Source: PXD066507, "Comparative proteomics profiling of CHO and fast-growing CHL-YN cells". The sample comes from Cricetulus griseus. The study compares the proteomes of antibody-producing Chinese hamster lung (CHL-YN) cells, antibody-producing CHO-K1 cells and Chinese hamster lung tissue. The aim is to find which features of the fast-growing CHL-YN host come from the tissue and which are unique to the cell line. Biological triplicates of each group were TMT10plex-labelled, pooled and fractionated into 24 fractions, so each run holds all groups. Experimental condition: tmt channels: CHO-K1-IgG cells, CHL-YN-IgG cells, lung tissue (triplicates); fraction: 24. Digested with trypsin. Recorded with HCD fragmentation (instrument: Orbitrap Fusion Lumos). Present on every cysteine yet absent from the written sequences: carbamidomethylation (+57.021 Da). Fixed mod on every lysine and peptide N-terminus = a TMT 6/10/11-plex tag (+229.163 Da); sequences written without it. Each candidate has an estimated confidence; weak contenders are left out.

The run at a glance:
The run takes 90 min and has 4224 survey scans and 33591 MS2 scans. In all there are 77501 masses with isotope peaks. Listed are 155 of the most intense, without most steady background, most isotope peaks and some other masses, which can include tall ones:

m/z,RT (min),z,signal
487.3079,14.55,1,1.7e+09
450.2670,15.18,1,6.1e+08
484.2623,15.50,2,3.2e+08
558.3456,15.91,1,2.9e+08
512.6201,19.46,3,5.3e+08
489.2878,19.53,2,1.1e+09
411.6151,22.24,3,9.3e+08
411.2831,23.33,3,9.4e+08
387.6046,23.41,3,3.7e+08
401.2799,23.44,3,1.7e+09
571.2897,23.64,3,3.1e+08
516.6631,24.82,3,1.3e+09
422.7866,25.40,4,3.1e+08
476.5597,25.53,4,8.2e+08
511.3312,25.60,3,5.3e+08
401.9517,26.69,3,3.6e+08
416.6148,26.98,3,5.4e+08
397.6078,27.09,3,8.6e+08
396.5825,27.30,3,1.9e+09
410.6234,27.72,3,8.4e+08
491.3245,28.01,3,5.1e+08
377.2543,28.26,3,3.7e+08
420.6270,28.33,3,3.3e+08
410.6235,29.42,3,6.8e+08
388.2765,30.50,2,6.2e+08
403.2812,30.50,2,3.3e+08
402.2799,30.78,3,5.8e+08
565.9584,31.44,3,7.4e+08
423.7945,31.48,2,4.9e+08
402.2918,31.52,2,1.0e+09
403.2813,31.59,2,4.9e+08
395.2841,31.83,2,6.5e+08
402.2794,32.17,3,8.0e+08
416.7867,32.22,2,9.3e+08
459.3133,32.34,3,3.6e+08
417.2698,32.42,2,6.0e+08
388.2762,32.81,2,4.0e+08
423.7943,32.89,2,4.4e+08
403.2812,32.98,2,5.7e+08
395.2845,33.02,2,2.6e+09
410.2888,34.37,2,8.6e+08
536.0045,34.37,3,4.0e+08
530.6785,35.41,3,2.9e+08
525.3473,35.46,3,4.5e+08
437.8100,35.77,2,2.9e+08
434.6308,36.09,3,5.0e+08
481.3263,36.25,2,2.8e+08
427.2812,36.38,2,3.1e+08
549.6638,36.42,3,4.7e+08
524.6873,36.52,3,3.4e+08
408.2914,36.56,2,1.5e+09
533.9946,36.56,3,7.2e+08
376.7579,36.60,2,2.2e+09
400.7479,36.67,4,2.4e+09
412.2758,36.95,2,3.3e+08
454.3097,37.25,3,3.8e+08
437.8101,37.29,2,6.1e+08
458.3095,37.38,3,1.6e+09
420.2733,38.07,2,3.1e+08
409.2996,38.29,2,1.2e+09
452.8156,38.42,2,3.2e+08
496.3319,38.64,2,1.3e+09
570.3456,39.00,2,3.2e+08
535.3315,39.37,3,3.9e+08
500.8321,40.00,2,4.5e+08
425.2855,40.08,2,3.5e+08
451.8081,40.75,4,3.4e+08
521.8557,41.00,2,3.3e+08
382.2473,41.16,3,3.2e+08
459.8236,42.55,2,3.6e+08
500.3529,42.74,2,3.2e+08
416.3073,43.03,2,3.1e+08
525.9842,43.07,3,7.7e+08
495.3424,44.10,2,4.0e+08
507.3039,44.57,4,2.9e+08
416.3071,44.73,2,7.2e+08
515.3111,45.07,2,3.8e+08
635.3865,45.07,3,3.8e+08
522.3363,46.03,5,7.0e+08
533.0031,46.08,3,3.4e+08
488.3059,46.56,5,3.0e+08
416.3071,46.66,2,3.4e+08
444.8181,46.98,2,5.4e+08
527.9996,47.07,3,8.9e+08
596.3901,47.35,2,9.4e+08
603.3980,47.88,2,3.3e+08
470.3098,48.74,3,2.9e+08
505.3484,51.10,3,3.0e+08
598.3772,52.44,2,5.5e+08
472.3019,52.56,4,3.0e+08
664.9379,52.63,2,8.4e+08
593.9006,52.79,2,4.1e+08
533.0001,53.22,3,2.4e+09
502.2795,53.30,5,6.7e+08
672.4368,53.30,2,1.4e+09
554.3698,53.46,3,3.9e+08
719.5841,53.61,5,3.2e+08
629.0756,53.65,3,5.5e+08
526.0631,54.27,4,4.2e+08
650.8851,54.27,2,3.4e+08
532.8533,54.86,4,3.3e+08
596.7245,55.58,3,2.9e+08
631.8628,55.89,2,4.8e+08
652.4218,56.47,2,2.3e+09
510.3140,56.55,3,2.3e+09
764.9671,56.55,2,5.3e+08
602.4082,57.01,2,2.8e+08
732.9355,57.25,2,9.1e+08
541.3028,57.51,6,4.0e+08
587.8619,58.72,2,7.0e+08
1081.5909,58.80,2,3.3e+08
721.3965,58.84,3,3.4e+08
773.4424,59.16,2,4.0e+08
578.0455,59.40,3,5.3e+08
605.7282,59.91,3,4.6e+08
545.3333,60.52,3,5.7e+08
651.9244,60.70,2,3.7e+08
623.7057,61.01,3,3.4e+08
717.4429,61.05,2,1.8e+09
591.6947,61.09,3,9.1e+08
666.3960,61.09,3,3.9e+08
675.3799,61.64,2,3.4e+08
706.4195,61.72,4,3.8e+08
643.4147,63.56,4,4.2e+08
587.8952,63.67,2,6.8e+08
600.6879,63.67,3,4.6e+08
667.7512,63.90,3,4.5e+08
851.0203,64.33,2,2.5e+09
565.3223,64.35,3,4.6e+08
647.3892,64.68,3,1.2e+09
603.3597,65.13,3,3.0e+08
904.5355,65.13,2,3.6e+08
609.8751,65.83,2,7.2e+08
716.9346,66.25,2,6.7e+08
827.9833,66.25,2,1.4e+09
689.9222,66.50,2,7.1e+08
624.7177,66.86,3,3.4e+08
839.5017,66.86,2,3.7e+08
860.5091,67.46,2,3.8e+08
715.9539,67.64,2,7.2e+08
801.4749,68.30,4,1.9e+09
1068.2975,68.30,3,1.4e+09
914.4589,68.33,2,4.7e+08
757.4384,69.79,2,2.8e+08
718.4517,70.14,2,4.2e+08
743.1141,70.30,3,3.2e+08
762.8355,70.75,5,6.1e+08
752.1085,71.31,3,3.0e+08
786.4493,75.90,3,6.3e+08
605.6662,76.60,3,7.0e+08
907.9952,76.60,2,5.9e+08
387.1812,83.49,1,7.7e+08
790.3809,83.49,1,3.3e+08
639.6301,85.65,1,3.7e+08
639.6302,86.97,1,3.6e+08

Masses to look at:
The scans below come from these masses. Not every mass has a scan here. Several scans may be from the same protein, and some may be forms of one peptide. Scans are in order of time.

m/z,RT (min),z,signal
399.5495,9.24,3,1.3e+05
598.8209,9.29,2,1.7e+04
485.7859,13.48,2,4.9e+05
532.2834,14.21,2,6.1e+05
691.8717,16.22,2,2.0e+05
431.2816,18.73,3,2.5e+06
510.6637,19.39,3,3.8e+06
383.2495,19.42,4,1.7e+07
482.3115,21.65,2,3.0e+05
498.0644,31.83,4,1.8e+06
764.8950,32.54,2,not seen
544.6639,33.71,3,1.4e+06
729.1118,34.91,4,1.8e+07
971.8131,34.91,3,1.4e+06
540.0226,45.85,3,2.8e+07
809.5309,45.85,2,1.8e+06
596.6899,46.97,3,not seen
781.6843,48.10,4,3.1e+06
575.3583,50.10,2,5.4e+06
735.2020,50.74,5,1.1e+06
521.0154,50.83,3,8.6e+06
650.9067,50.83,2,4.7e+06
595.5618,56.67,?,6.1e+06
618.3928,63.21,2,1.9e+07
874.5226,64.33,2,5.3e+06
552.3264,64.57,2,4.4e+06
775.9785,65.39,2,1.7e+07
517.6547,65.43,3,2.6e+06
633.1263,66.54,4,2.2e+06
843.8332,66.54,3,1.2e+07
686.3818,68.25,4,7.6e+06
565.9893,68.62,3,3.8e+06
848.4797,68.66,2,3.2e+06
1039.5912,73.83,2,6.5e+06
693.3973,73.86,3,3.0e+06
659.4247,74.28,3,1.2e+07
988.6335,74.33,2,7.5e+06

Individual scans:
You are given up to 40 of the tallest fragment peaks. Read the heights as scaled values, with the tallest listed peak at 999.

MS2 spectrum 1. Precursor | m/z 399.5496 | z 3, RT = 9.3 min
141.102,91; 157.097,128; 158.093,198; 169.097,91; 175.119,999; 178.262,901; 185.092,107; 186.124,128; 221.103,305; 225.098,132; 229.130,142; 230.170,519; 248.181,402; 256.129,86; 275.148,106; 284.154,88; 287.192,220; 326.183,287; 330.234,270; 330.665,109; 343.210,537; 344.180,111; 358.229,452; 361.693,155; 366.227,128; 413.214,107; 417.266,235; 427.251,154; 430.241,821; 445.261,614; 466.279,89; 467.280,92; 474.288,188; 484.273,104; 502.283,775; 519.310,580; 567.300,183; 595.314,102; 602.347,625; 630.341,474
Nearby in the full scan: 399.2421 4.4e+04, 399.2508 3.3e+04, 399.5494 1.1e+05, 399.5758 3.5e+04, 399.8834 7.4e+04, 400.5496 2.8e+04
Leading candidate: GASGQHSPAR
Match confidence: 99%
From: Coiled-coil domain containing 92 (Ccdc92, G3HX49)
Labelled peaks:
| m/z | ion |
|---|---|
| 141.102 | int. PA-CO |
| 157.097 | int. SP-CO |
| 158.093 | y1-NH3 |
| 169.097 | int. PA |
| 175.119 | y1 |
| 185.092 | int. SP |
| 225.098 | int. HS |
| 229.130 | y2-NH3 |
| 230.170 | tag ion |
| 256.129 | int. SPA |
| 275.148 | y5-H2O^2 |
| 284.154 | y5^2 |
| 287.192 | b1 |
| 326.183 | y3-NH3 |
| 330.234 | a2 |
| 343.210 | y3 |
| 358.229 | b2 |
| 413.214 | y4-NH3 |
| 417.266 | a3 |
| 427.251 | b3-H2O |
| 430.241 | y4 |
| 445.261 | b3 |
| 474.288 | a4 |
| 484.273 | b4-H2O |
| 502.283 | b4 |
| 567.300 | y5 |
| 602.347 | a5 |
| 630.341 | b5 |

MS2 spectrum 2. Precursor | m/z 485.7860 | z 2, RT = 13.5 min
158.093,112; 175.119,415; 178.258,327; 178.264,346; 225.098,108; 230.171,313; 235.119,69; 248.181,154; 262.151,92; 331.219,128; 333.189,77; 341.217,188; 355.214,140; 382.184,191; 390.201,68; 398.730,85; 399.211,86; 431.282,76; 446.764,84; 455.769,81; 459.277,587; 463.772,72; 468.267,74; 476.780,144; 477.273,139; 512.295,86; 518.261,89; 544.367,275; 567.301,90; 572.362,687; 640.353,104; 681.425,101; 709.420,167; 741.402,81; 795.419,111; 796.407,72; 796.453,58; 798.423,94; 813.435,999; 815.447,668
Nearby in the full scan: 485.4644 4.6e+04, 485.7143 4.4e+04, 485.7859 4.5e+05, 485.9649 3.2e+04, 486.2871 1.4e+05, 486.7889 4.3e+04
Leading candidate: TGALHSR
Match confidence: 99%
From: Forkhead box protein L2 (A0A8C2QDP3)
Labelled peaks:
| m/z | ion |
|---|---|
| 158.093 | y1-NH3 |
| 175.119 | y1 |
| 225.098 | int. HS |
| 230.171 | tag ion |
| 262.151 | y2 |
| 331.219 | b1 |
| 355.214 | b5^2 |
| 382.184 | y3-NH3 |
| 398.730 | b6^2 |
| 399.211 | y3 |
| 431.282 | a3 |
| 459.277 | b3 |
| 476.780 | prec-H2O^2 |
| 477.273 | prec-NH3^2 |
| 512.295 | y4 |
| 544.367 | a4 |
| 572.362 | b4 |
| 640.353 | y6 |
| 681.425 | a5 |
| 709.420 | b5 |
| 796.453 | b6 |

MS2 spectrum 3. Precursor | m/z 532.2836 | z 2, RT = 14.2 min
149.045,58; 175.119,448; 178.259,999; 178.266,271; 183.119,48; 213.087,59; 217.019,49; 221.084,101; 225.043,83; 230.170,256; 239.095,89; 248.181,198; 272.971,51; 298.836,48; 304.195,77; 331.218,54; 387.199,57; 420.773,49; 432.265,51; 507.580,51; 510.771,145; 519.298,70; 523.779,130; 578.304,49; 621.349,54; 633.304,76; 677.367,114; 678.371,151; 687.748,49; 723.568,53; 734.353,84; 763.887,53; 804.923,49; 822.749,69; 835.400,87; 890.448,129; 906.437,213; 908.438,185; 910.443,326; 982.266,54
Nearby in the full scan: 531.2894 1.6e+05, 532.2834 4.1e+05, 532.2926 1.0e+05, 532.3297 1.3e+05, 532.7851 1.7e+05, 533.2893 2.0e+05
Leading candidate: TTSTGPDR
Match confidence: 45%
From: E3 ubiquitin-protein ligase Topors (Topors, A0A9J7JEJ0), if the peptide is right
Labelled peaks:
| m/z | ion |
|---|---|
| 175.119 | y1 |
| 230.170 | tag ion |
| 331.218 | b1 |
| 387.199 | y3 |
| 432.265 | b2 |
| 519.298 | b3 |
| 677.367 | b5 |

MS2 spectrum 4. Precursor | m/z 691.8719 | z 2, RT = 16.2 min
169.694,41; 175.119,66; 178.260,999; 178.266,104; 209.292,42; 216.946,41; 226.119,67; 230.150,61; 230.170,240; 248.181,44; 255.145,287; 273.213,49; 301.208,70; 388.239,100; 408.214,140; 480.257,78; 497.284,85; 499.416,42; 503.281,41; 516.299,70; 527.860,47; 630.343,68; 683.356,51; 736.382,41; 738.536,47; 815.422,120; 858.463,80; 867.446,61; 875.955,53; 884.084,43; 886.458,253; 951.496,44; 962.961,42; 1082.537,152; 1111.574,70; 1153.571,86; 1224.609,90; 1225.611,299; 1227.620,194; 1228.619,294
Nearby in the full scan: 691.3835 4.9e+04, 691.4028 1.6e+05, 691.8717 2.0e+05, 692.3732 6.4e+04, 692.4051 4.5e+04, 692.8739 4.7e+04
Leading candidate: ASQNQGAPQPR
Match confidence: 99%
From: Melanoma-associated antigen D1 (Maged1, G3HQ41)
Labelled peaks:
| m/z | ion |
|---|---|
| 175.119 | y1 |
| 226.119 | int. GAP |
| 230.170 | tag ion |
| 255.145 | y2-NH3 |
| 273.213 | a1 |
| 301.208 | b1 |
| 388.239 | b2 |
| 480.257 | y4-NH3 |
| 497.284 | y4 |
| 516.299 | b3 |
| 630.343 | b4 |
| 683.356 | prec-NH3^2 |
| 736.382 | y7-NH3 |
| 815.422 | b6 |
| 858.463 | a7 |
| 867.446 | y8 |
| 886.458 | b7 |
| 1082.537 | y10 |
| 1111.574 | b9 |

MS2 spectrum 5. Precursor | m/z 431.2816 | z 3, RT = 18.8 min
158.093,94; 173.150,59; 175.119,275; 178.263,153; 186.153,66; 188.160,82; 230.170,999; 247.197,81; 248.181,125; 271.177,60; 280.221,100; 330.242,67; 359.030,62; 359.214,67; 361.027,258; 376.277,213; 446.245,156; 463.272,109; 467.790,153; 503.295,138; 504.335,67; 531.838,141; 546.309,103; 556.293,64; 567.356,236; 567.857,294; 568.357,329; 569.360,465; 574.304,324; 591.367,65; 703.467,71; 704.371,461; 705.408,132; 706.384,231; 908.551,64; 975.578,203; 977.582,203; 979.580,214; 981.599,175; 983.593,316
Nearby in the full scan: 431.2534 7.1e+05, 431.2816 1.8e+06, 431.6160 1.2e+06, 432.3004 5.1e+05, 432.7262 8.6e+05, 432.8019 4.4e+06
Leading candidate: KSGGAGK
Match confidence: 35%
Next best: KGGSGAK [25%]
Labelled peaks (best match):
| m/z | ion |
|---|---|
| 230.170 | tag ion |
| 376.277 | y1 |
| 504.335 | y3 |
| 705.408 | y6 |

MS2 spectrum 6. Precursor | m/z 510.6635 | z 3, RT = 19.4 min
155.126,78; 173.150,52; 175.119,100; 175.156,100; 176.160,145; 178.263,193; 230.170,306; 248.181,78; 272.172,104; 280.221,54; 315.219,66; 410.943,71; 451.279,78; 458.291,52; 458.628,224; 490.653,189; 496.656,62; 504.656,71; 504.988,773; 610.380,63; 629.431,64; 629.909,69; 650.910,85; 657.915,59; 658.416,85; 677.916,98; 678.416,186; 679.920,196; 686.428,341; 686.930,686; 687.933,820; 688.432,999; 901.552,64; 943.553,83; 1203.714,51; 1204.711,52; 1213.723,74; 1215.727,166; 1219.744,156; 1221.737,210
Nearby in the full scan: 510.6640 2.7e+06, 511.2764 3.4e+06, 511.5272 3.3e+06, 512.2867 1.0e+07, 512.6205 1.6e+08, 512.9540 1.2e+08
Leading candidate: KGQEKPR
Match confidence: 99%
From: Aspartate--tRNA ligase, cytoplasmic (Dars1, A0A8C2N5R4)
Labelled peaks:
| m/z | ion |
|---|---|
| 175.119 | y1 |
| 230.170 | tag ion |
| 272.172 | y2 |
| 315.219 | y3^2 |
| 451.279 | b4^2 |
| 504.656 | prec-H2O^3 |
| 504.988 | prec-NH3^3 |
| 629.431 | y3 |
| 629.909 | b5^2 |
| 901.552 | b4 |
| 943.553 | y6 |

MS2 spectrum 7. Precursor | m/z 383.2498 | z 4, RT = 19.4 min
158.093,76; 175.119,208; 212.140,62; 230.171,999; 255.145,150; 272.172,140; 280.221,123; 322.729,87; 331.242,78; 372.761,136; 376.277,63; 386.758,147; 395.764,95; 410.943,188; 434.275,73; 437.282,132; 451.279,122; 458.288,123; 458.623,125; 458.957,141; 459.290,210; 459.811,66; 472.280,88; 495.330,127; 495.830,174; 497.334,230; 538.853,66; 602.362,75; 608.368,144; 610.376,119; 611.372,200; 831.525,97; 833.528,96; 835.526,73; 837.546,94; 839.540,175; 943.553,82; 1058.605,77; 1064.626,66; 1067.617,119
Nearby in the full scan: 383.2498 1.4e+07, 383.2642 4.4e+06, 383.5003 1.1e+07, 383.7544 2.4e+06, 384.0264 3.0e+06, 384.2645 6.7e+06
Same neutral mass as scan 6, at another charge and at about the same time. Shared peaks include that scan's b4^2, y1, y2 and y6.
Leading candidate: KGQEKPR
Match confidence: 99%
From: Aspartate--tRNA ligase, cytoplasmic (Dars1, A0A8C2N5R4)
Labelled peaks:
| m/z | ion |
|---|---|
| 158.093 | y1-NH3 |
| 175.119 | y1 |
| 230.171 | tag ion |
| 255.145 | y2-NH3 |
| 272.172 | y2 |
| 322.729 | b2^2 |
| 386.758 | b3^2 |
| 451.279 | b4^2 |
| 472.280 | y6^2 |
| 943.553 | y6 |

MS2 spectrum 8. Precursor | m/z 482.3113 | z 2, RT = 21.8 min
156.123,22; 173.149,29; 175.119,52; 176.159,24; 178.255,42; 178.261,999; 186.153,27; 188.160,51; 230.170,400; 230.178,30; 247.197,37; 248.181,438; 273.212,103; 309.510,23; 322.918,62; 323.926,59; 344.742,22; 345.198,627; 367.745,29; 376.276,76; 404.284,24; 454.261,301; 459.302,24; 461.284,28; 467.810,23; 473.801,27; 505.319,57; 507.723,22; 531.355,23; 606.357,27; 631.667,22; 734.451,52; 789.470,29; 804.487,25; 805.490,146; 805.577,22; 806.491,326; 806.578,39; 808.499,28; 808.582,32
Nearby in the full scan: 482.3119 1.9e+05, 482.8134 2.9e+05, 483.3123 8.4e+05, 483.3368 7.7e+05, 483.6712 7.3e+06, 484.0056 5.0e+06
Leading candidate: none found

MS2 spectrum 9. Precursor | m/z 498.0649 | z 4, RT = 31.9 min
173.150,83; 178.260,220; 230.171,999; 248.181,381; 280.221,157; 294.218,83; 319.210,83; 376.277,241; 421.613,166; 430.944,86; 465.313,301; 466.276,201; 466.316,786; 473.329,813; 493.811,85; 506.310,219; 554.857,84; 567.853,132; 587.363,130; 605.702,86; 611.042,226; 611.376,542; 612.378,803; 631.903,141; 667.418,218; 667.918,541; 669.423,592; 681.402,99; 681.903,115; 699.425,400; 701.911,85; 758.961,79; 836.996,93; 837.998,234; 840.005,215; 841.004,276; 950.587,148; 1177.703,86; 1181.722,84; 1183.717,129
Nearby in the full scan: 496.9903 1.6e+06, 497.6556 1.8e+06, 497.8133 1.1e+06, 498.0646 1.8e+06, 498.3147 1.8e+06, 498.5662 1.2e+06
Leading candidate: KMTNKPEPK
Match confidence: 99%
From: 5'-nucleotidase domain-containing protein 1 (Nt5dc1, A0A8C2MJB2)
Labelled peaks:
| m/z | ion |
|---|---|
| 230.171 | tag ion |
| 294.218 | b1^2 |
| 376.277 | y1 |
| 430.944 | b5^3 |
| 473.329 | y2 |
| 493.811 | prec-NH3^4 |
| 506.310 | b7^3 |
| 699.425 | y4 |
| 701.911 | y8^2 |
| 758.961 | b7^2 |

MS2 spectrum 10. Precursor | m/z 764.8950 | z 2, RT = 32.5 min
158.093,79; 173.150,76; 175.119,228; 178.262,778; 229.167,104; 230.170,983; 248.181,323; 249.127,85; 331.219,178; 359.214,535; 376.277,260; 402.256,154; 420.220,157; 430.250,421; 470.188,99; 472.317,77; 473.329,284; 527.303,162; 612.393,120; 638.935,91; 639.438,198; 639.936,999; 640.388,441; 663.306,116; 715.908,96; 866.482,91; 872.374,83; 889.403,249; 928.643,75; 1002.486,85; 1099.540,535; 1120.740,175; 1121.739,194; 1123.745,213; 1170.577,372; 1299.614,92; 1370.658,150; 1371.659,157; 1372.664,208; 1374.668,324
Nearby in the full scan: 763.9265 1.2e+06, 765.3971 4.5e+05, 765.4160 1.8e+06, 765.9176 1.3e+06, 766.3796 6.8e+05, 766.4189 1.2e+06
Leading candidate: EAPLPENESASR
Match confidence: 99%
From: Ras-responsive element-binding protein 1 (Rreb1, G3HD91)
Labelled peaks:
| m/z | ion |
|---|---|
| 158.093 | y1-NH3 |
| 175.119 | y1 |
| 230.170 | tag ion |
| 331.219 | a1 |
| 359.214 | b1 |
| 402.256 | a2 |
| 420.220 | y4 |
| 430.250 | b2 |
| 470.188 | int. PENE |
| 527.303 | b3 |
| 612.393 | a4 |
| 640.388 | b4 |
| 663.306 | y6 |
| 866.482 | b6 |
| 872.374 | y8-NH3 |
| 889.403 | y8 |
| 1002.486 | y9 |
| 1099.540 | y10 |
| 1170.577 | y11 |

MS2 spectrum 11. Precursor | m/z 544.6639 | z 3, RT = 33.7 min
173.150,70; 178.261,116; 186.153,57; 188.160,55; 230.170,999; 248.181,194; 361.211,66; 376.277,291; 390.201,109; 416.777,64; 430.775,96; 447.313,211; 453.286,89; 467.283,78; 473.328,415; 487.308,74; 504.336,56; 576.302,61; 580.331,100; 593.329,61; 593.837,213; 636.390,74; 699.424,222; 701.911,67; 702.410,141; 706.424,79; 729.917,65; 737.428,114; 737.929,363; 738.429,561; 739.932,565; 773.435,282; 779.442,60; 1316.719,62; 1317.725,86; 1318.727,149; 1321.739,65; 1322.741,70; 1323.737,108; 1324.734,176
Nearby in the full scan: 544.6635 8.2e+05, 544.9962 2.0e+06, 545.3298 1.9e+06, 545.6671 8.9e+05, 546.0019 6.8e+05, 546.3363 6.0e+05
Compared with scan 9, this peptide measures about 357.26 Da lighter. Shared peaks include that scan's y1, y2 and y4. Shifted by that mass, divided by the ion's charge: that scan's b7^2 to 580.331 (b6^2 here).
Leading candidate: MTNKPEPK
Match confidence: 99%
From: 5'-nucleotidase domain-containing protein 1 (Nt5dc1, A0A8C2MJB2)
Labelled peaks:
| m/z | ion |
|---|---|
| 230.170 | tag ion |
| 361.211 | b1 |
| 376.277 | y1 |
| 467.283 | b4^2 |
| 473.328 | y2 |
| 576.302 | b3 |
| 580.331 | b6^2 |
| 636.390 | y7^2 |
| 699.424 | y4 |

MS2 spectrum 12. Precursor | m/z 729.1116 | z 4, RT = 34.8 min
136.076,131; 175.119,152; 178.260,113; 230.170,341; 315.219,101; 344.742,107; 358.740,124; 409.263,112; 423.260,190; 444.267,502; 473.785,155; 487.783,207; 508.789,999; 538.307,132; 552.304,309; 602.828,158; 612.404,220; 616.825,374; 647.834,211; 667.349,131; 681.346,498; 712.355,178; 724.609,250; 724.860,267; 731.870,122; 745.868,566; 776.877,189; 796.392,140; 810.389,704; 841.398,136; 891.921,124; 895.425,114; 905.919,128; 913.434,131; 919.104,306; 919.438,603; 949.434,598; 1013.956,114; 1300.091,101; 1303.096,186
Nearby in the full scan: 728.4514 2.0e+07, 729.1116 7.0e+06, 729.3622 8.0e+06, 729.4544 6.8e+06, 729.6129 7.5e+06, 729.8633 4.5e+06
Leading candidate: KEEEEEEEEYDEGSNPKR
Match confidence: 99%
From: Malectin (Mlec, A0A3L7HMJ9)
Labelled peaks:
| m/z | ion |
|---|---|
| 136.076 | Y immonium |
| 175.119 | y1 |
| 230.170 | tag ion |
| 315.219 | y3^2 |
| 358.740 | b2^2 |
| 423.260 | b3^2 |
| 444.267 | y6^2 |
| 487.783 | b4^2 |
| 508.789 | y7^2 |
| 552.304 | b5^2 |
| 612.404 | y3-NH3 |
| 616.825 | b6^2 |
| 647.834 | y9^2 |
| 681.346 | b7^2 |
| 712.355 | y10^2 |
| 724.609 | prec-H2O^4 |
| 724.860 | prec-NH3^4 |
| 745.868 | b8^2 |
| 776.877 | y11^2 |
| 810.389 | b9^2 |
| 841.398 | y12^2 |
| 891.921 | b10^2 |
| 905.919 | y13^2 |
| 949.434 | b11^2 |
| 1013.956 | b12^2 |

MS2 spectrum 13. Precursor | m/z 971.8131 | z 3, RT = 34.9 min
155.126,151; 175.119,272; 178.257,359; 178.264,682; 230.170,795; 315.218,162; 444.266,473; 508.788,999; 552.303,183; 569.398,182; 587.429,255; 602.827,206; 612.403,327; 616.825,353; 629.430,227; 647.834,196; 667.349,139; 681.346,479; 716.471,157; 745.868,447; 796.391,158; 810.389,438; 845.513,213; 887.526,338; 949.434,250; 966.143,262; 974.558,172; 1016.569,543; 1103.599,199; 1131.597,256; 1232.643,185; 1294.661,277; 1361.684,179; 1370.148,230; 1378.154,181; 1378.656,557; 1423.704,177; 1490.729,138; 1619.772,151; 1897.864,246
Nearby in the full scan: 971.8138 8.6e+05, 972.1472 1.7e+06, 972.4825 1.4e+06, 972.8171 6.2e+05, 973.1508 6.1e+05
Same neutral mass as scan 12, in a different charge state and at about the same time. The peaks in common include scan 12's b8^2, b9^2, b11^2, y1, y3^2, y6^2, y7^2 and y9^2.
Leading candidate: KEEEEEEEEYDEGSNPKR
Match confidence: 99%
From: Malectin (Mlec, A0A3L7HMJ9)
Labelled peaks:
| m/z | ion |
|---|---|
| 175.119 | y1 |
| 230.170 | tag ion |
| 315.218 | y3^2 |
| 444.266 | y6^2 |
| 508.788 | y7^2 |
| 552.303 | b5^2 |
| 587.429 | b1 |
| 612.403 | y3-NH3 |
| 616.825 | b6^2 |
| 629.430 | y3 |
| 647.834 | y9^2 |
| 681.346 | b7^2 |
| 716.471 | b2 |
| 745.868 | b8^2 |
| 810.389 | b9^2 |
| 845.513 | b3 |
| 887.526 | y6 |
| 949.434 | b11^2 |
| 966.143 | prec-NH3^3 |
| 974.558 | b4 |
| 1016.569 | y7 |
| 1103.599 | b5 |
| 1131.597 | y8 |
| 1232.643 | b6 |
| 1294.661 | y9 |
| 1361.684 | b7 |
| 1370.148 | b17^2 |
| 1423.704 | y10 |
| 1490.729 | b8 |
| 1619.772 | b9 |
| 1897.864 | b11 |

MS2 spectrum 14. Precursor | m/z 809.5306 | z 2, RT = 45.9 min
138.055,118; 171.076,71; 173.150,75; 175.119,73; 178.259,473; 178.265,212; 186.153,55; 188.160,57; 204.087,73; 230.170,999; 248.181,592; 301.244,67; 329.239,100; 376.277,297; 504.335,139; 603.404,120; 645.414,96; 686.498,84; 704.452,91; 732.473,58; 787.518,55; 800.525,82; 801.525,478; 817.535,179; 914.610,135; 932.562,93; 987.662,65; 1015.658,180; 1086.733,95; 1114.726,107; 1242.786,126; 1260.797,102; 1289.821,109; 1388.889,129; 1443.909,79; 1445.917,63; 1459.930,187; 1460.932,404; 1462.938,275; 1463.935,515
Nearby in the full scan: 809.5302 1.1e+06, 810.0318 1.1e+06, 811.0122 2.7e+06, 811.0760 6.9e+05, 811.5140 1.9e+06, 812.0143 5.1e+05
Leading candidate: VKDLTVQK
Match confidence: 99%
From: Aspartate--tRNA ligase, cytoplasmic (Dars1, A0A8C2N5R4)
Labelled peaks:
| m/z | ion |
|---|---|
| 230.170 | tag ion |
| 301.244 | a1 |
| 329.239 | b1 |
| 376.277 | y1 |
| 504.335 | y2 |
| 603.404 | y3 |
| 645.414 | y7^2 |
| 686.498 | b2 |
| 704.452 | y4 |
| 800.525 | prec-H2O^2 |
| 801.525 | b3 |
| 817.535 | y5 |
| 914.610 | b4 |
| 932.562 | y6 |
| 987.662 | a5 |
| 1015.658 | b5 |
| 1086.733 | a6 |
| 1114.726 | b6 |
| 1242.786 | b7 |
| 1289.821 | y7 |

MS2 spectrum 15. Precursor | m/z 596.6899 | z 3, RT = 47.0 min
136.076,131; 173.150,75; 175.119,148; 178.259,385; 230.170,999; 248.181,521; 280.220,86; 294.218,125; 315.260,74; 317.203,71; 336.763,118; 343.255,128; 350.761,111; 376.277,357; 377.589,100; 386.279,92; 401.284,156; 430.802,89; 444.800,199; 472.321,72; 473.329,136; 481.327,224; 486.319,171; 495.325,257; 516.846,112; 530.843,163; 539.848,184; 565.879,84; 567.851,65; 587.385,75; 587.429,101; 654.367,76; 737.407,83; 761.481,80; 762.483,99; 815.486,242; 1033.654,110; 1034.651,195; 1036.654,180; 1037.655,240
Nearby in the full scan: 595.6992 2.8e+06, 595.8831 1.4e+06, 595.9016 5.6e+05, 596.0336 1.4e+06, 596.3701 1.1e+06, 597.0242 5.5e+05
Leading candidate: KIAAEYYDK
Match confidence: 99%
From: Sphingolipid delta(4)-desaturase DES1 (Degs1, A0A3L7HKN4)
Labelled peaks:
| m/z | ion |
|---|---|
| 136.076 | Y immonium |
| 230.170 | tag ion |
| 294.218 | b1^2 |
| 350.761 | b2^2 |
| 376.277 | y1 |
| 386.279 | b3^2 |
| 486.319 | b5^2 |
| 567.851 | b6^2 |
| 587.429 | b1 |
| 654.367 | y3 |

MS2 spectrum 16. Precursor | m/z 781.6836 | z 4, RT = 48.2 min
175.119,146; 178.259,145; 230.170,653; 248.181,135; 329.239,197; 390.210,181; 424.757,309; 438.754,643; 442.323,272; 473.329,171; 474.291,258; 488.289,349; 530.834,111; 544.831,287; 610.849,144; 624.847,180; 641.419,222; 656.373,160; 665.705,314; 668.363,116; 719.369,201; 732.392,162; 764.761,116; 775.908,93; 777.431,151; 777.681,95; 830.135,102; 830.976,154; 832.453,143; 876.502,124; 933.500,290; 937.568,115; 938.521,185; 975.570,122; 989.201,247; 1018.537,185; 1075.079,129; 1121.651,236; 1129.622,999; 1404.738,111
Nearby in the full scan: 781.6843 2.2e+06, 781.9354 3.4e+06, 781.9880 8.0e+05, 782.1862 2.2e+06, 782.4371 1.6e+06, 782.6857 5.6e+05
Leading candidate: KCEVLCSQSSKPVTLTVEQSR
Match confidence: 99%
From: Transmembrane 9 superfamily member (Tm9sf4, A0A9J7G615)
Labelled peaks:
| m/z | ion |
|---|---|
| 175.119 | y1 |
| 230.170 | tag ion |
| 390.210 | y3 |
| 438.754 | b3^2 |
| 488.289 | b4^2 |
| 544.831 | b5^2 |
| 624.847 | b6^2 |
| 641.419 | int. SKPV |
| 665.705 | b11^3 |
| 668.363 | b7^2 |
| 719.369 | y6 |
| 732.392 | b8^2 |
| 764.761 | b14^3 |
| 775.908 | b9^2 |
| 777.431 | prec-NH3^4 |
| 777.681 | prec-NH3^4+i |
| 830.976 | y13^2 |
| 832.453 | y7 |
| 876.502 | b3 |
| 933.500 | y8 |
| 938.521 | y15^2 |
| 975.570 | b4 |
| 1018.537 | y16^2 |
| 1075.079 | y17^2 |
| 1129.622 | y10 |

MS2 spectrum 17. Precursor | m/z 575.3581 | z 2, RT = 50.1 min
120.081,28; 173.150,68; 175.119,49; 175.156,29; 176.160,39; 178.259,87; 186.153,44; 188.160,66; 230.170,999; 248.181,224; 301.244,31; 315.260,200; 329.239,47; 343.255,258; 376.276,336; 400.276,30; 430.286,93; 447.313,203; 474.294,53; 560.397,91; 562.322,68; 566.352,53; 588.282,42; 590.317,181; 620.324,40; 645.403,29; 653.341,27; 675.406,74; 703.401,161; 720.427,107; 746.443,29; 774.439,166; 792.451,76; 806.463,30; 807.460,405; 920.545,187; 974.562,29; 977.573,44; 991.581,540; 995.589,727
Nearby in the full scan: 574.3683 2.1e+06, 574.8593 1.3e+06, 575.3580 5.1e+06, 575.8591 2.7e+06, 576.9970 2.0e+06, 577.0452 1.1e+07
Leading candidate: IMASAAK
Match confidence: 30%
From: E3 ubiquitin-protein ligase Topors (Topors, A0A9J7JEJ0), if the peptide is right
Labelled peaks:
| m/z | ion |
|---|---|
| 230.170 | tag ion |
| 315.260 | a1 |
| 343.255 | b1 |
| 376.276 | y1 |
| 430.286 | y2-NH3 |
| 447.313 | y2 |
| 474.294 | b2 |
| 566.352 | prec-H2O^2 |
| 675.406 | a5 |
| 703.401 | b5 |
| 746.443 | a6 |
| 774.439 | b6 |
| 807.460 | y6 |

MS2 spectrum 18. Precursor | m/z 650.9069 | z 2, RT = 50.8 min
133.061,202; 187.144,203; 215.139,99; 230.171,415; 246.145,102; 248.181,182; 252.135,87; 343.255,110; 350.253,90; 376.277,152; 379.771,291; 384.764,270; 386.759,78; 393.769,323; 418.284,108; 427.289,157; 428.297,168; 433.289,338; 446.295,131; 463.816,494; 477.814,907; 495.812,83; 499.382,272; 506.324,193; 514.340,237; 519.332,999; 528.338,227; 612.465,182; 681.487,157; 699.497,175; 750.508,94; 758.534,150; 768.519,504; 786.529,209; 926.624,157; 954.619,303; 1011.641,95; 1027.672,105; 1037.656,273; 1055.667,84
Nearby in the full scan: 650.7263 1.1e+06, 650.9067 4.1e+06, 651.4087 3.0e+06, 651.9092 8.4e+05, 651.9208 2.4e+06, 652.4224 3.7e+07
Leading candidate: none found

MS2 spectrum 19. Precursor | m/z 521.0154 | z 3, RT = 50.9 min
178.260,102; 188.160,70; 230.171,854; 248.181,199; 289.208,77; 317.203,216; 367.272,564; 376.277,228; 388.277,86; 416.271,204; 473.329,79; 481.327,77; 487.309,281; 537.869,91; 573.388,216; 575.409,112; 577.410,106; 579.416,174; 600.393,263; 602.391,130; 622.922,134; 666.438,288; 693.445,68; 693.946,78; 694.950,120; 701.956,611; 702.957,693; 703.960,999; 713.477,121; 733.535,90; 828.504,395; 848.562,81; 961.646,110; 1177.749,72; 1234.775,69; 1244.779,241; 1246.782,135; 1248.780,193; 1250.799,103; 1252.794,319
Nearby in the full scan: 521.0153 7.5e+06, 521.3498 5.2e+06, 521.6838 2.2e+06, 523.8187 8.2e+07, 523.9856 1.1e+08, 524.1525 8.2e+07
Leading candidate: SVALLDKK
Match confidence: 99%
From: Leucyl-cystinyl aminopeptidase (H671_2g6297, A0A061IDG6)
Labelled peaks:
| m/z | ion |
|---|---|
| 230.171 | tag ion |
| 289.208 | a1 |
| 317.203 | b1 |
| 367.272 | y2^2 |
| 376.277 | y1 |
| 388.277 | a2 |
| 416.271 | b2 |
| 481.327 | y4^2 |
| 487.309 | b3 |
| 537.869 | y5^2 |
| 573.388 | y6^2 |
| 600.393 | b4 |
| 622.922 | y7^2 |
| 713.477 | b5 |
| 733.535 | y2 |
| 828.504 | b6 |
| 848.562 | y3 |
| 961.646 | y4 |

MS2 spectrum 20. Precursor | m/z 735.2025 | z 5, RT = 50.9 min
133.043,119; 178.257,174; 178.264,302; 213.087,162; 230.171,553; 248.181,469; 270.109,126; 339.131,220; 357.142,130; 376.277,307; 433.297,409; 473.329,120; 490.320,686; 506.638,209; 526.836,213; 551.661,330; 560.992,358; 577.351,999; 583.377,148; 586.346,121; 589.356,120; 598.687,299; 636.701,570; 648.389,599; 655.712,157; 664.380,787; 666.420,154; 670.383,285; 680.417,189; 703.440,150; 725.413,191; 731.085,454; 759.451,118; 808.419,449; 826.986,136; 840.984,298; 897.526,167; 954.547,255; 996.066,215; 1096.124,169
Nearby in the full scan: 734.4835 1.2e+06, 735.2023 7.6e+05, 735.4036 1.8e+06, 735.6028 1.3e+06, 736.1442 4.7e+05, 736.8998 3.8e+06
Leading candidate: LKTNHIGHTGYLNTVTVSPDGSLCASGGK
Match confidence: 99%
From: Small ribosomal subunit protein RACK1 (Rack1, A0A8C2MBB0)
Labelled peaks:
| m/z | ion |
|---|---|
| 133.043 | C(cam) immonium |
| 213.087 | int. PD |
| 230.171 | tag ion |
| 270.109 | int. PDG |
| 357.142 | int. SPDG |
| 376.277 | y1 |
| 433.297 | y2 |
| 490.320 | y3 |
| 506.638 | b10^3 |
| 526.836 | b5^2 |
| 560.992 | b11^3 |
| 577.351 | y4 |
| 583.377 | b6^2 |
| 598.687 | b12^3 |
| 636.701 | b13^3 |
| 648.389 | y5 |
| 670.383 | b14^3 |
| 680.417 | b8^2 |
| 759.451 | b10^2 |
| 808.419 | y6 |
| 840.984 | b11^2 |
| 897.526 | b12^2 |
| 954.547 | b13^2 |
| 996.066 | b14-H2O^2 |
| 1096.124 | b16-H2O^2 |

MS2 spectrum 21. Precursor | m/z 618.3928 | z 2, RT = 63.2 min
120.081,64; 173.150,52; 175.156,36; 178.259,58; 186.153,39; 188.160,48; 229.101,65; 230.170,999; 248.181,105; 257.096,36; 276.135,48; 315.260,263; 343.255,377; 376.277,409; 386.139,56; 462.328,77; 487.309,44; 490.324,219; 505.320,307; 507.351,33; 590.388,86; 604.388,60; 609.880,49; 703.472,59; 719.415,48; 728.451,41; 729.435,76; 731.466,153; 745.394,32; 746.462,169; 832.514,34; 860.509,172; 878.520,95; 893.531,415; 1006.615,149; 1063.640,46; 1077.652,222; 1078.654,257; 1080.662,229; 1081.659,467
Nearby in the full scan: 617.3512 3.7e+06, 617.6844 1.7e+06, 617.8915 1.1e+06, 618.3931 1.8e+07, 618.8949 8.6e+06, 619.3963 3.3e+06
Leading candidate: unidentified

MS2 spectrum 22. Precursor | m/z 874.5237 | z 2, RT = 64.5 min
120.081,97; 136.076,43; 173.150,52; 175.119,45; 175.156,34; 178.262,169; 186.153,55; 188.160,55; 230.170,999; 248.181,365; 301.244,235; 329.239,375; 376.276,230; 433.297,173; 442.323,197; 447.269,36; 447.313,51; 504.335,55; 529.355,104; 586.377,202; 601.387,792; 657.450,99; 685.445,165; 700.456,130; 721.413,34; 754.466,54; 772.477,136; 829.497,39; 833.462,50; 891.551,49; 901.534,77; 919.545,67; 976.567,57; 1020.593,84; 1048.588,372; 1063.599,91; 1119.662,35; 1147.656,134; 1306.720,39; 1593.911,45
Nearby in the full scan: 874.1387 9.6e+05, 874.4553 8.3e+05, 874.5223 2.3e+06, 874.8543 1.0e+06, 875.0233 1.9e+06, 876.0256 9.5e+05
Leading candidate: VLSGVSFEVPAGK
Match confidence: 99%
From: Iron-sulfur clusters transporter ABCB7, mitochondrial (Abcb7, A0A8C2MFD7)
Labelled peaks:
| m/z | ion |
|---|---|
| 120.081 | F immonium |
| 230.170 | tag ion |
| 301.244 | a1 |
| 329.239 | b1 |
| 376.276 | y1 |
| 433.297 | y2 |
| 442.323 | b2 |
| 504.335 | y3 |
| 529.355 | b3 |
| 586.377 | b4 |
| 601.387 | y4 |
| 657.450 | a5 |
| 685.445 | b5 |
| 700.456 | y5 |
| 754.466 | b6-H2O |
| 772.477 | b6 |
| 829.497 | y6 |
| 891.551 | a7 |
| 901.534 | b7-H2O |
| 919.545 | b7 |
| 976.567 | y7 |
| 1020.593 | a8 |
| 1048.588 | b8 |
| 1063.599 | y8 |
| 1119.662 | a9 |
| 1147.656 | b9 |
| 1306.720 | y11 |

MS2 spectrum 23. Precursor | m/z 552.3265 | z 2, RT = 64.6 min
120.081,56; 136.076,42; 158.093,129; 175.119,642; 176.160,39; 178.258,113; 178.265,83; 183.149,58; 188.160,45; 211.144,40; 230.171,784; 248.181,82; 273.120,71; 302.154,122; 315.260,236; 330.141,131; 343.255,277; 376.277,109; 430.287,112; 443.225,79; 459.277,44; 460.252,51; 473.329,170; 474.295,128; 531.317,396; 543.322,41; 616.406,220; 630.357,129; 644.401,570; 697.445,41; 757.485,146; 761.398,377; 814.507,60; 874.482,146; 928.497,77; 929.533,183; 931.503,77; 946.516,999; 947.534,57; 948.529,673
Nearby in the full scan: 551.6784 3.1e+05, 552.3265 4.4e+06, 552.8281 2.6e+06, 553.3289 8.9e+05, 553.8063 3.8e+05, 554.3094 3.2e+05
Leading candidate: IMGLLGDR
Match confidence: 99%
From: Amine oxidase (Maob, A0A8C2LXH9)
Labelled peaks:
| m/z | ion |
|---|---|
| 158.093 | y1-NH3 |
| 175.119 | y1 |
| 230.171 | tag ion |
| 273.120 | y2-NH3 |
| 302.154 | int. MGL |
| 315.260 | a1 |
| 330.141 | y3-NH3 |
| 343.255 | b1 |
| 443.225 | y4-NH3 |
| 460.252 | y4 |
| 474.295 | b2 |
| 531.317 | b3 |
| 543.322 | prec-H2O^2 |
| 616.406 | a4 |
| 630.357 | y6 |
| 644.401 | b4 |
| 757.485 | b5 |
| 761.398 | y7 |
| 814.507 | b6 |
| 929.533 | b7 |

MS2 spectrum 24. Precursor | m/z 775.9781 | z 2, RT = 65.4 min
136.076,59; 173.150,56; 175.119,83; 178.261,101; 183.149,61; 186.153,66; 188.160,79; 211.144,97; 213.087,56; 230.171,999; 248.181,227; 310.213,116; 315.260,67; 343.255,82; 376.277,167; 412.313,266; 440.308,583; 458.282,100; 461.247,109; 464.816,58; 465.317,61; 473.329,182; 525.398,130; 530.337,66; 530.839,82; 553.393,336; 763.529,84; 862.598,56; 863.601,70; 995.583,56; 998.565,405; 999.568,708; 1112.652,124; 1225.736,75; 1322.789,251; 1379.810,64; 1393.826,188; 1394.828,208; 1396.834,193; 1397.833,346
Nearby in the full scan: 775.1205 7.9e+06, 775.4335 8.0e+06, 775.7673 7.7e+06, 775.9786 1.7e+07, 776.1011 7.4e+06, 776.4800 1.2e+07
Leading candidate: PLIPIVVEQTGR
Match confidence: 99%
From: ATP-dependent Clp protease proteolytic subunit (Clpp, G3HCK3)
Labelled peaks:
| m/z | ion |
|---|---|
| 175.119 | y1 |
| 230.171 | tag ion |
| 310.213 | int. PIV |
| 412.313 | a2 |
| 440.308 | b2 |
| 461.247 | y4 |
| 525.398 | a3 |
| 553.393 | b3 |
| 763.529 | b5 |
| 862.598 | b6 |
| 998.565 | y9 |

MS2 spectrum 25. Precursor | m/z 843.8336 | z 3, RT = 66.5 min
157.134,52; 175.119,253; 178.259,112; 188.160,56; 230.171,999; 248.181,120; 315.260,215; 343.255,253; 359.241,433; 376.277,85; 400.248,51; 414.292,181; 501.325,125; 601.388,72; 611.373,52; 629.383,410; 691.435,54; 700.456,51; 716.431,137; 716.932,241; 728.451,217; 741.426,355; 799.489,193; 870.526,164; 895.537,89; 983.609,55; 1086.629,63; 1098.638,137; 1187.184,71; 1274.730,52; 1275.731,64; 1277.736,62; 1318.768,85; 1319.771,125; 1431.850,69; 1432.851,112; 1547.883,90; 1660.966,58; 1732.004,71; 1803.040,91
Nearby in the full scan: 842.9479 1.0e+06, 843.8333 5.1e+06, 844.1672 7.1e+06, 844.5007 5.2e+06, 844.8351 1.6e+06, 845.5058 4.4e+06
Leading candidate: IASQVAALDLGYKPGIDAIR
Match confidence: 99%
From: NADH-ubiquinone oxidoreductase 75 kDa subunit, mitochondrial (Ndufs1, G3HDL7)
Labelled peaks:
| m/z | ion |
|---|---|
| 175.119 | y1 |
| 230.171 | tag ion |
| 315.260 | a1 |
| 343.255 | b1 |
| 359.241 | y3 |
| 414.292 | b2 |
| 501.325 | b3 |
| 601.388 | a4 |
| 611.373 | b4-H2O |
| 629.383 | b4 |
| 691.435 | int. LGYK |
| 700.456 | a5 |
| 716.431 | y11^2 |
| 728.451 | b5 |
| 741.426 | y7 |
| 799.489 | b6 |
| 870.526 | b7 |
| 983.609 | b8 |
| 1098.638 | b9 |
| 1318.768 | y10 |
| 1319.771 | y10+i |
| 1431.850 | y11 |
| 1432.851 | y11+i |

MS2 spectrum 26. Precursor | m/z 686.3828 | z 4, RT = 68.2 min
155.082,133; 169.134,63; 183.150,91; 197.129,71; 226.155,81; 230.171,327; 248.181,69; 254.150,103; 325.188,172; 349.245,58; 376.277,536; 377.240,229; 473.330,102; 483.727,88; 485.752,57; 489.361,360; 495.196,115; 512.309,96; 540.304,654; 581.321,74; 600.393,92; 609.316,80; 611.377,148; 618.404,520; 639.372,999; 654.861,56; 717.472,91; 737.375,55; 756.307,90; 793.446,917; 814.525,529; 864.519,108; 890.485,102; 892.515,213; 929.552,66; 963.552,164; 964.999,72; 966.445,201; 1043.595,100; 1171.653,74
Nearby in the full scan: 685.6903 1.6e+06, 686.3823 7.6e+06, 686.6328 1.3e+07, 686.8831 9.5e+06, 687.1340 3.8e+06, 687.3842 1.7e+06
Leading candidate: FYVPGVAPINFHQNDPVEIK
Match confidence: 99%
From: Transmembrane 9 superfamily member (Tm9sf4, A0A9J7G615)
Labelled peaks:
| m/z | ion |
|---|---|
| 155.082 | int. PG |
| 169.134 | int. VP-CO |
| 197.129 | int. VP |
| 230.171 | tag ion |
| 254.150 | int. VPG |
| 325.188 | int. PIN |
| 349.245 | a1 |
| 376.277 | y1 |
| 377.240 | b1 |
| 489.361 | y2 |
| 495.196 | int. HQND |
| 512.309 | a2 |
| 540.304 | b2 |
| 600.393 | y3-H2O |
| 609.316 | int. PINFH |
| 611.377 | a3 |
| 618.404 | y3 |
| 639.372 | b3 |
| 654.861 | y9^2 |
| 717.472 | y4 |
| 737.375 | int. PINFHQ |
| 793.446 | b5 |
| 814.525 | y5 |
| 864.519 | a6 |
| 890.485 | y13^2 |
| 892.515 | b6 |
| 929.552 | y6 |
| 963.552 | b7 |
| 964.999 | b15^2 |
| 1043.595 | y7 |
| 1171.653 | y8 |

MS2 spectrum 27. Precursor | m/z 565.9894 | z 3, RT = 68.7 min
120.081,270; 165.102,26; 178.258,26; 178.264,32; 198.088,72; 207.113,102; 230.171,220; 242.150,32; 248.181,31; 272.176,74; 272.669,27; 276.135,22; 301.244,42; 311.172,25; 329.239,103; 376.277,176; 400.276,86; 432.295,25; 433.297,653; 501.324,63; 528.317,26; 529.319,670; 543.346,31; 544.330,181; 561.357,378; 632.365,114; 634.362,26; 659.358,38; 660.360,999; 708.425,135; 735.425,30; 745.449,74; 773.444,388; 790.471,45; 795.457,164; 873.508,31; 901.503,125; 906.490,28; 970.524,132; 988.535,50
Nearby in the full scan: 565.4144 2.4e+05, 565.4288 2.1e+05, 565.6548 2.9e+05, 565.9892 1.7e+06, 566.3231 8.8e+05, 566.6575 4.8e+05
Leading candidate: VAEMLQSFQGK
Match confidence: 99%
From: NADH-ubiquinone oxidoreductase 75 kDa subunit, mitochondrial (Ndufs1, G3HDL7)
Labelled peaks:
| m/z | ion |
|---|---|
| 120.081 | F immonium |
| 230.171 | tag ion |
| 242.150 | int. LQ |
| 272.669 | y3-NH3^2 |
| 276.135 | int. FQ |
| 301.244 | a1 |
| 329.239 | b1 |
| 376.277 | y1 |
| 400.276 | b2 |
| 433.297 | y2 |
| 501.324 | a3 |
| 529.319 | b3 |
| 543.346 | y3-H2O |
| 544.330 | y3-NH3 |
| 561.357 | y3 |
| 632.365 | a4 |
| 660.360 | b4 |
| 708.425 | y4 |
| 745.449 | a5 |
| 773.444 | b5 |
| 795.457 | y5 |
| 873.508 | a6 |
| 901.503 | b6 |
| 906.490 | y6-NH3 |
| 970.524 | b7-H2O |
| 988.535 | b7 |

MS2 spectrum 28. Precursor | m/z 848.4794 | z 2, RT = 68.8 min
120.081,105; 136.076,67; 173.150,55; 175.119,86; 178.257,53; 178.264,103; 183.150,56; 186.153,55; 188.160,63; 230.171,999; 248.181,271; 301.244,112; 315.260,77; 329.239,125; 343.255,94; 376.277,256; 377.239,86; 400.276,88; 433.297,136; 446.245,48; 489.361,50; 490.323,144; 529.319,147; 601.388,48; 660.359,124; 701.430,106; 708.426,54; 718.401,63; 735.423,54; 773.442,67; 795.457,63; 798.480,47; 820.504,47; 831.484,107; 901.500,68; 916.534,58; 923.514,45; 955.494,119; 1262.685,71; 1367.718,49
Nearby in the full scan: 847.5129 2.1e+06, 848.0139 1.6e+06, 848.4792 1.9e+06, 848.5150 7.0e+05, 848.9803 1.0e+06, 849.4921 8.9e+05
Same neutral mass as scan 27, at another charge and at about the same time. Recurring here: scan 27's b3, b4, b5, b6, y1, y2, y4 and y5.
Leading candidate: VAEMLQSFQGK
Match confidence: 99%
From: NADH-ubiquinone oxidoreductase 75 kDa subunit, mitochondrial (Ndufs1, G3HDL7)
Labelled peaks:
| m/z | ion |
|---|---|
| 120.081 | F immonium |
| 230.171 | tag ion |
| 301.244 | a1 |
| 329.239 | b1 |
| 376.277 | y1 |
| 400.276 | b2 |
| 433.297 | y2 |
| 529.319 | b3 |
| 660.359 | b4 |
| 708.426 | y4 |
| 773.442 | b5 |
| 795.457 | y5 |
| 901.500 | b6 |
| 923.514 | y6 |
| 1367.718 | y10 |

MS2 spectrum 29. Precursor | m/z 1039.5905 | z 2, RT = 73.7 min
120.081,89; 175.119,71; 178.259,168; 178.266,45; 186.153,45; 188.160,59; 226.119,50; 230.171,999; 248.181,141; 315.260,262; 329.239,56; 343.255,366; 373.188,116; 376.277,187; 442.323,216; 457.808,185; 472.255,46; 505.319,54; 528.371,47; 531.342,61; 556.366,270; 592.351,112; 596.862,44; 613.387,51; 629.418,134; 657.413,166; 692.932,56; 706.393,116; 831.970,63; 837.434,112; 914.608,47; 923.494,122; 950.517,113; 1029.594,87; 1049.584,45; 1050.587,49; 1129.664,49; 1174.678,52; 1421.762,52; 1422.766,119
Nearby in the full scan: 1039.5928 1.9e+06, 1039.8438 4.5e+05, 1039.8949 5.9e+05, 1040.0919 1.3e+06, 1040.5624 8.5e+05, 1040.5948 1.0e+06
Leading candidate: IVNTPFQVLMNSEK
Match confidence: 99%
From: Transmembrane 9 superfamily member (Tm9sf4, A0A9J7G615)
Labelled peaks:
| m/z | ion |
|---|---|
| 120.081 | F immonium |
| 230.171 | tag ion |
| 315.260 | a1 |
| 343.255 | b1 |
| 373.188 | int. PFQ |
| 376.277 | y1 |
| 442.323 | b2 |
| 472.255 | int. PFQV |
| 505.319 | y2 |
| 528.371 | a3 |
| 556.366 | b3 |
| 592.351 | y3 |
| 629.418 | a4 |
| 657.413 | b4 |
| 706.393 | y4 |
| 837.434 | y5 |
| 950.517 | y6 |
| 1029.594 | b7 |
| 1049.584 | y7 |
| 1050.587 | y7+i |
| 1421.762 | y10 |

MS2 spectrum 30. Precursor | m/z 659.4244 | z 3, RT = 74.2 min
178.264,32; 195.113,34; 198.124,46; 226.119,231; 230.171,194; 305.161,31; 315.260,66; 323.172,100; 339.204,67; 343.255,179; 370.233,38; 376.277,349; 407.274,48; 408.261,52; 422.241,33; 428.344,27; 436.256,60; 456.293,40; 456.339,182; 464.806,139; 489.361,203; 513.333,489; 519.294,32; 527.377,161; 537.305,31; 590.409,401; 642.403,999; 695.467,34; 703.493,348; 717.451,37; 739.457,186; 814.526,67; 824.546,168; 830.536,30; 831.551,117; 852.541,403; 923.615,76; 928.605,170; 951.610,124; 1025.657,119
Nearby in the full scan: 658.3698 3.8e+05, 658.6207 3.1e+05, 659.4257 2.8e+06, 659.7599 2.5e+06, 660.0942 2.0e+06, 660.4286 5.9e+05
Leading candidate: LLADPLVPPQLTIK
Match confidence: 99%
From: NADH-ubiquinone oxidoreductase 75 kDa subunit, mitochondrial (Ndufs1, G3HDL7)
Labelled peaks:
| m/z | ion |
|---|---|
| 195.113 | int. PP |
| 198.124 | int. PQ-CO |
| 226.119 | int. PQ |
| 230.171 | tag ion |
| 315.260 | a1 |
| 323.172 | int. PPQ |
| 339.204 | int. PQL |
| 343.255 | b1 |
| 376.277 | y1 |
| 407.274 | y5-H2O^2 |
| 422.241 | int. VPPQ |
| 428.344 | a2 |
| 436.256 | int. PPQL |
| 456.293 | y6-NH3^2 |
| 456.339 | b2 |
| 464.806 | y6^2 |
| 489.361 | y2 |
| 513.333 | y7^2 |
| 527.377 | b3 |
| 537.305 | int. PPQLT |
| 590.409 | y3 |
| 642.403 | b4 |
| 703.493 | y4 |
| 739.457 | b5 |
| 814.526 | y5-NH3 |
| 824.546 | a6 |
| 831.551 | y5 |
| 852.541 | b6 |
| 923.615 | a7 |
| 928.605 | y6 |
| 951.610 | b7 |
| 1025.657 | y7 |

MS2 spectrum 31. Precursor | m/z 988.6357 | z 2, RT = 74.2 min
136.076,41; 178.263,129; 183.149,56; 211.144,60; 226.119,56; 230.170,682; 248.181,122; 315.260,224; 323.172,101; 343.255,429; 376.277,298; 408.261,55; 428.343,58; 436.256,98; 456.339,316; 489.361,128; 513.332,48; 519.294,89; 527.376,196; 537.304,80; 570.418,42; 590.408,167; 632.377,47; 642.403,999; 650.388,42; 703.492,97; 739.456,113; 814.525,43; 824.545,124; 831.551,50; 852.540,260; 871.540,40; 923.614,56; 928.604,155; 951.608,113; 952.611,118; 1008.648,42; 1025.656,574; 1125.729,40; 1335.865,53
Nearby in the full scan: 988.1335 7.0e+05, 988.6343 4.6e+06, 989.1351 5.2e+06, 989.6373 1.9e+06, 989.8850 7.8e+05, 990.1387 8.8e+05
The same neutral mass as scan 30, in a different charge state and at about the same time. Shared peaks include that scan's y1, y2, y3, y4, y5, y6, y7 and y7^2.
Leading candidate: LLADPLVPPQLTIK
Match confidence: 99%
From: NADH-ubiquinone oxidoreductase 75 kDa subunit, mitochondrial (Ndufs1, G3HDL7)
Labelled peaks:
| m/z | ion |
|---|---|
| 183.149 | int. PL-CO |
| 211.144 | int. PL |
| 226.119 | int. PQ |
| 230.170 | tag ion |
| 315.260 | a1 |
| 323.172 | int. PPQ |
| 343.255 | b1 |
| 376.277 | y1 |
| 428.343 | a2 |
| 436.256 | int. PPQL |
| 456.339 | b2 |
| 489.361 | y2 |
| 513.332 | y7^2 |
| 527.376 | b3 |
| 537.304 | int. PPQLT |
| 590.408 | y3 |
| 632.377 | int. PLVPPQ |
| 642.403 | b4 |
| 650.388 | int. PPQLTI |
| 703.492 | y4 |
| 739.456 | b5 |
| 814.525 | y5-NH3 |
| 824.545 | a6 |
| 831.551 | y5 |
| 852.540 | b6 |
| 923.614 | a7 |
| 928.604 | y6 |
| 951.608 | b7 |
| 952.611 | b7+i |
| 1025.656 | y7 |

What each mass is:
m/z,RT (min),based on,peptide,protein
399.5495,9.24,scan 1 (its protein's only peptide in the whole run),GASGQHSPAR,Ccdc92 (rests on one peptide)
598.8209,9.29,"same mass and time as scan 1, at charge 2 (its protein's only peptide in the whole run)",GASGQHSPAR,Ccdc92 (rests on one peptide)
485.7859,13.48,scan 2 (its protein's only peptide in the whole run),TGALHSR,Forkhead box protein L2 (A0A8C2QDP3) (rests on one peptide)
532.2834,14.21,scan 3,TTSTGPDR (only a guess),"Topors, if the peptide is right"
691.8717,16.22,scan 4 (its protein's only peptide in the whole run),ASQNQGAPQPR,Maged1 (rests on one peptide)
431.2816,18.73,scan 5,KSGGAGK (only a guess),-
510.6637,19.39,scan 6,KGQEKPR,Dars1
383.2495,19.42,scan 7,KGQEKPR,Dars1
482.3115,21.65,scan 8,no label,-
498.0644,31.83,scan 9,KMTNKPEPK,Nt5dc1
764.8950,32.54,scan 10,EAPLPENESASR,Rreb1
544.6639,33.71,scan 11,MTNKPEPK,Nt5dc1
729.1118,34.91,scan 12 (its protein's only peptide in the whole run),KEEEEEEEEYDEGSNPKR,Mlec (rests on one peptide)
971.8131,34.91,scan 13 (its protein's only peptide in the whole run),KEEEEEEEEYDEGSNPKR,Mlec (rests on one peptide)
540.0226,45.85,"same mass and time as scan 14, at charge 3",VKDLTVQK,Dars1
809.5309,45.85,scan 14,VKDLTVQK,Dars1
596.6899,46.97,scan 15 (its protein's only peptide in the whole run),KIAAEYYDK,Degs1 (rests on one peptide)
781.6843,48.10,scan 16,KCEVLCSQSSKPVTLTVEQSR,Tm9sf4
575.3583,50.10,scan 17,IMASAAK (only a guess),"Topors, if the peptide is right"
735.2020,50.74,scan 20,LKTNHIGHTGYLNTVTVSPDGSLCASGGK,Rack1
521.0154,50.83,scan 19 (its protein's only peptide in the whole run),SVALLDKK,Leucyl-cystinyl aminopeptidase (A0A061IDG6) (rests on one peptide)
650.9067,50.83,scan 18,no label,-
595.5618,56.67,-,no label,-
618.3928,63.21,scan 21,no label,-
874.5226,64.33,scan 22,VLSGVSFEVPAGK,Abcb7
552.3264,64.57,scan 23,IMGLLGDR,Maob
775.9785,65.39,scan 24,PLIPIVVEQTGR,Clpp
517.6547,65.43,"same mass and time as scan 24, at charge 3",PLIPIVVEQTGR,Clpp
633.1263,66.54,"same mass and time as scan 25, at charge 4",IASQVAALDLGYKPGIDAIR,Ndufs1
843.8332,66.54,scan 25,IASQVAALDLGYKPGIDAIR,Ndufs1
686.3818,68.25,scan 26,FYVPGVAPINFHQNDPVEIK,Tm9sf4
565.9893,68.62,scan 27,VAEMLQSFQGK,Ndufs1
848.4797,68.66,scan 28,VAEMLQSFQGK,Ndufs1
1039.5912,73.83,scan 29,IVNTPFQVLMNSEK,Tm9sf4
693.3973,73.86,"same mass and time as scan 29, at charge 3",IVNTPFQVLMNSEK,Tm9sf4
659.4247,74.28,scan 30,LLADPLVPPQLTIK,Ndufs1
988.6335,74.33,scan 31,LLADPLVPPQLTIK,Ndufs1

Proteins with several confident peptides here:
- Scans 6, 7 and 14: 2 peptides of Aspartate--tRNA ligase, cytoplasmic (Dars1, A0A8C2N5R4). These scans cover residues 9-15 and 48-55 of its 501 residues.
- Scans 9 and 11: 2 peptides of 5'-nucleotidase domain-containing protein 1 (Nt5dc1, A0A8C2MJB2). These scans cover residues 305-313 of its 462 residues.
- Scans 16, 26 and 29: 3 peptides of Transmembrane 9 superfamily member (Tm9sf4, A0A9J7G615). These scans cover residues 25-44 and 86-120 of its 644 residues.
- Scans 25, 27, 28, 30 and 31: 3 peptides of NADH-ubiquinone oxidoreductase 75 kDa subunit, mitochondrial (Ndufs1, G3HDL7). These scans cover residues 326-336, 519-538 and 679-692 of its 727 residues.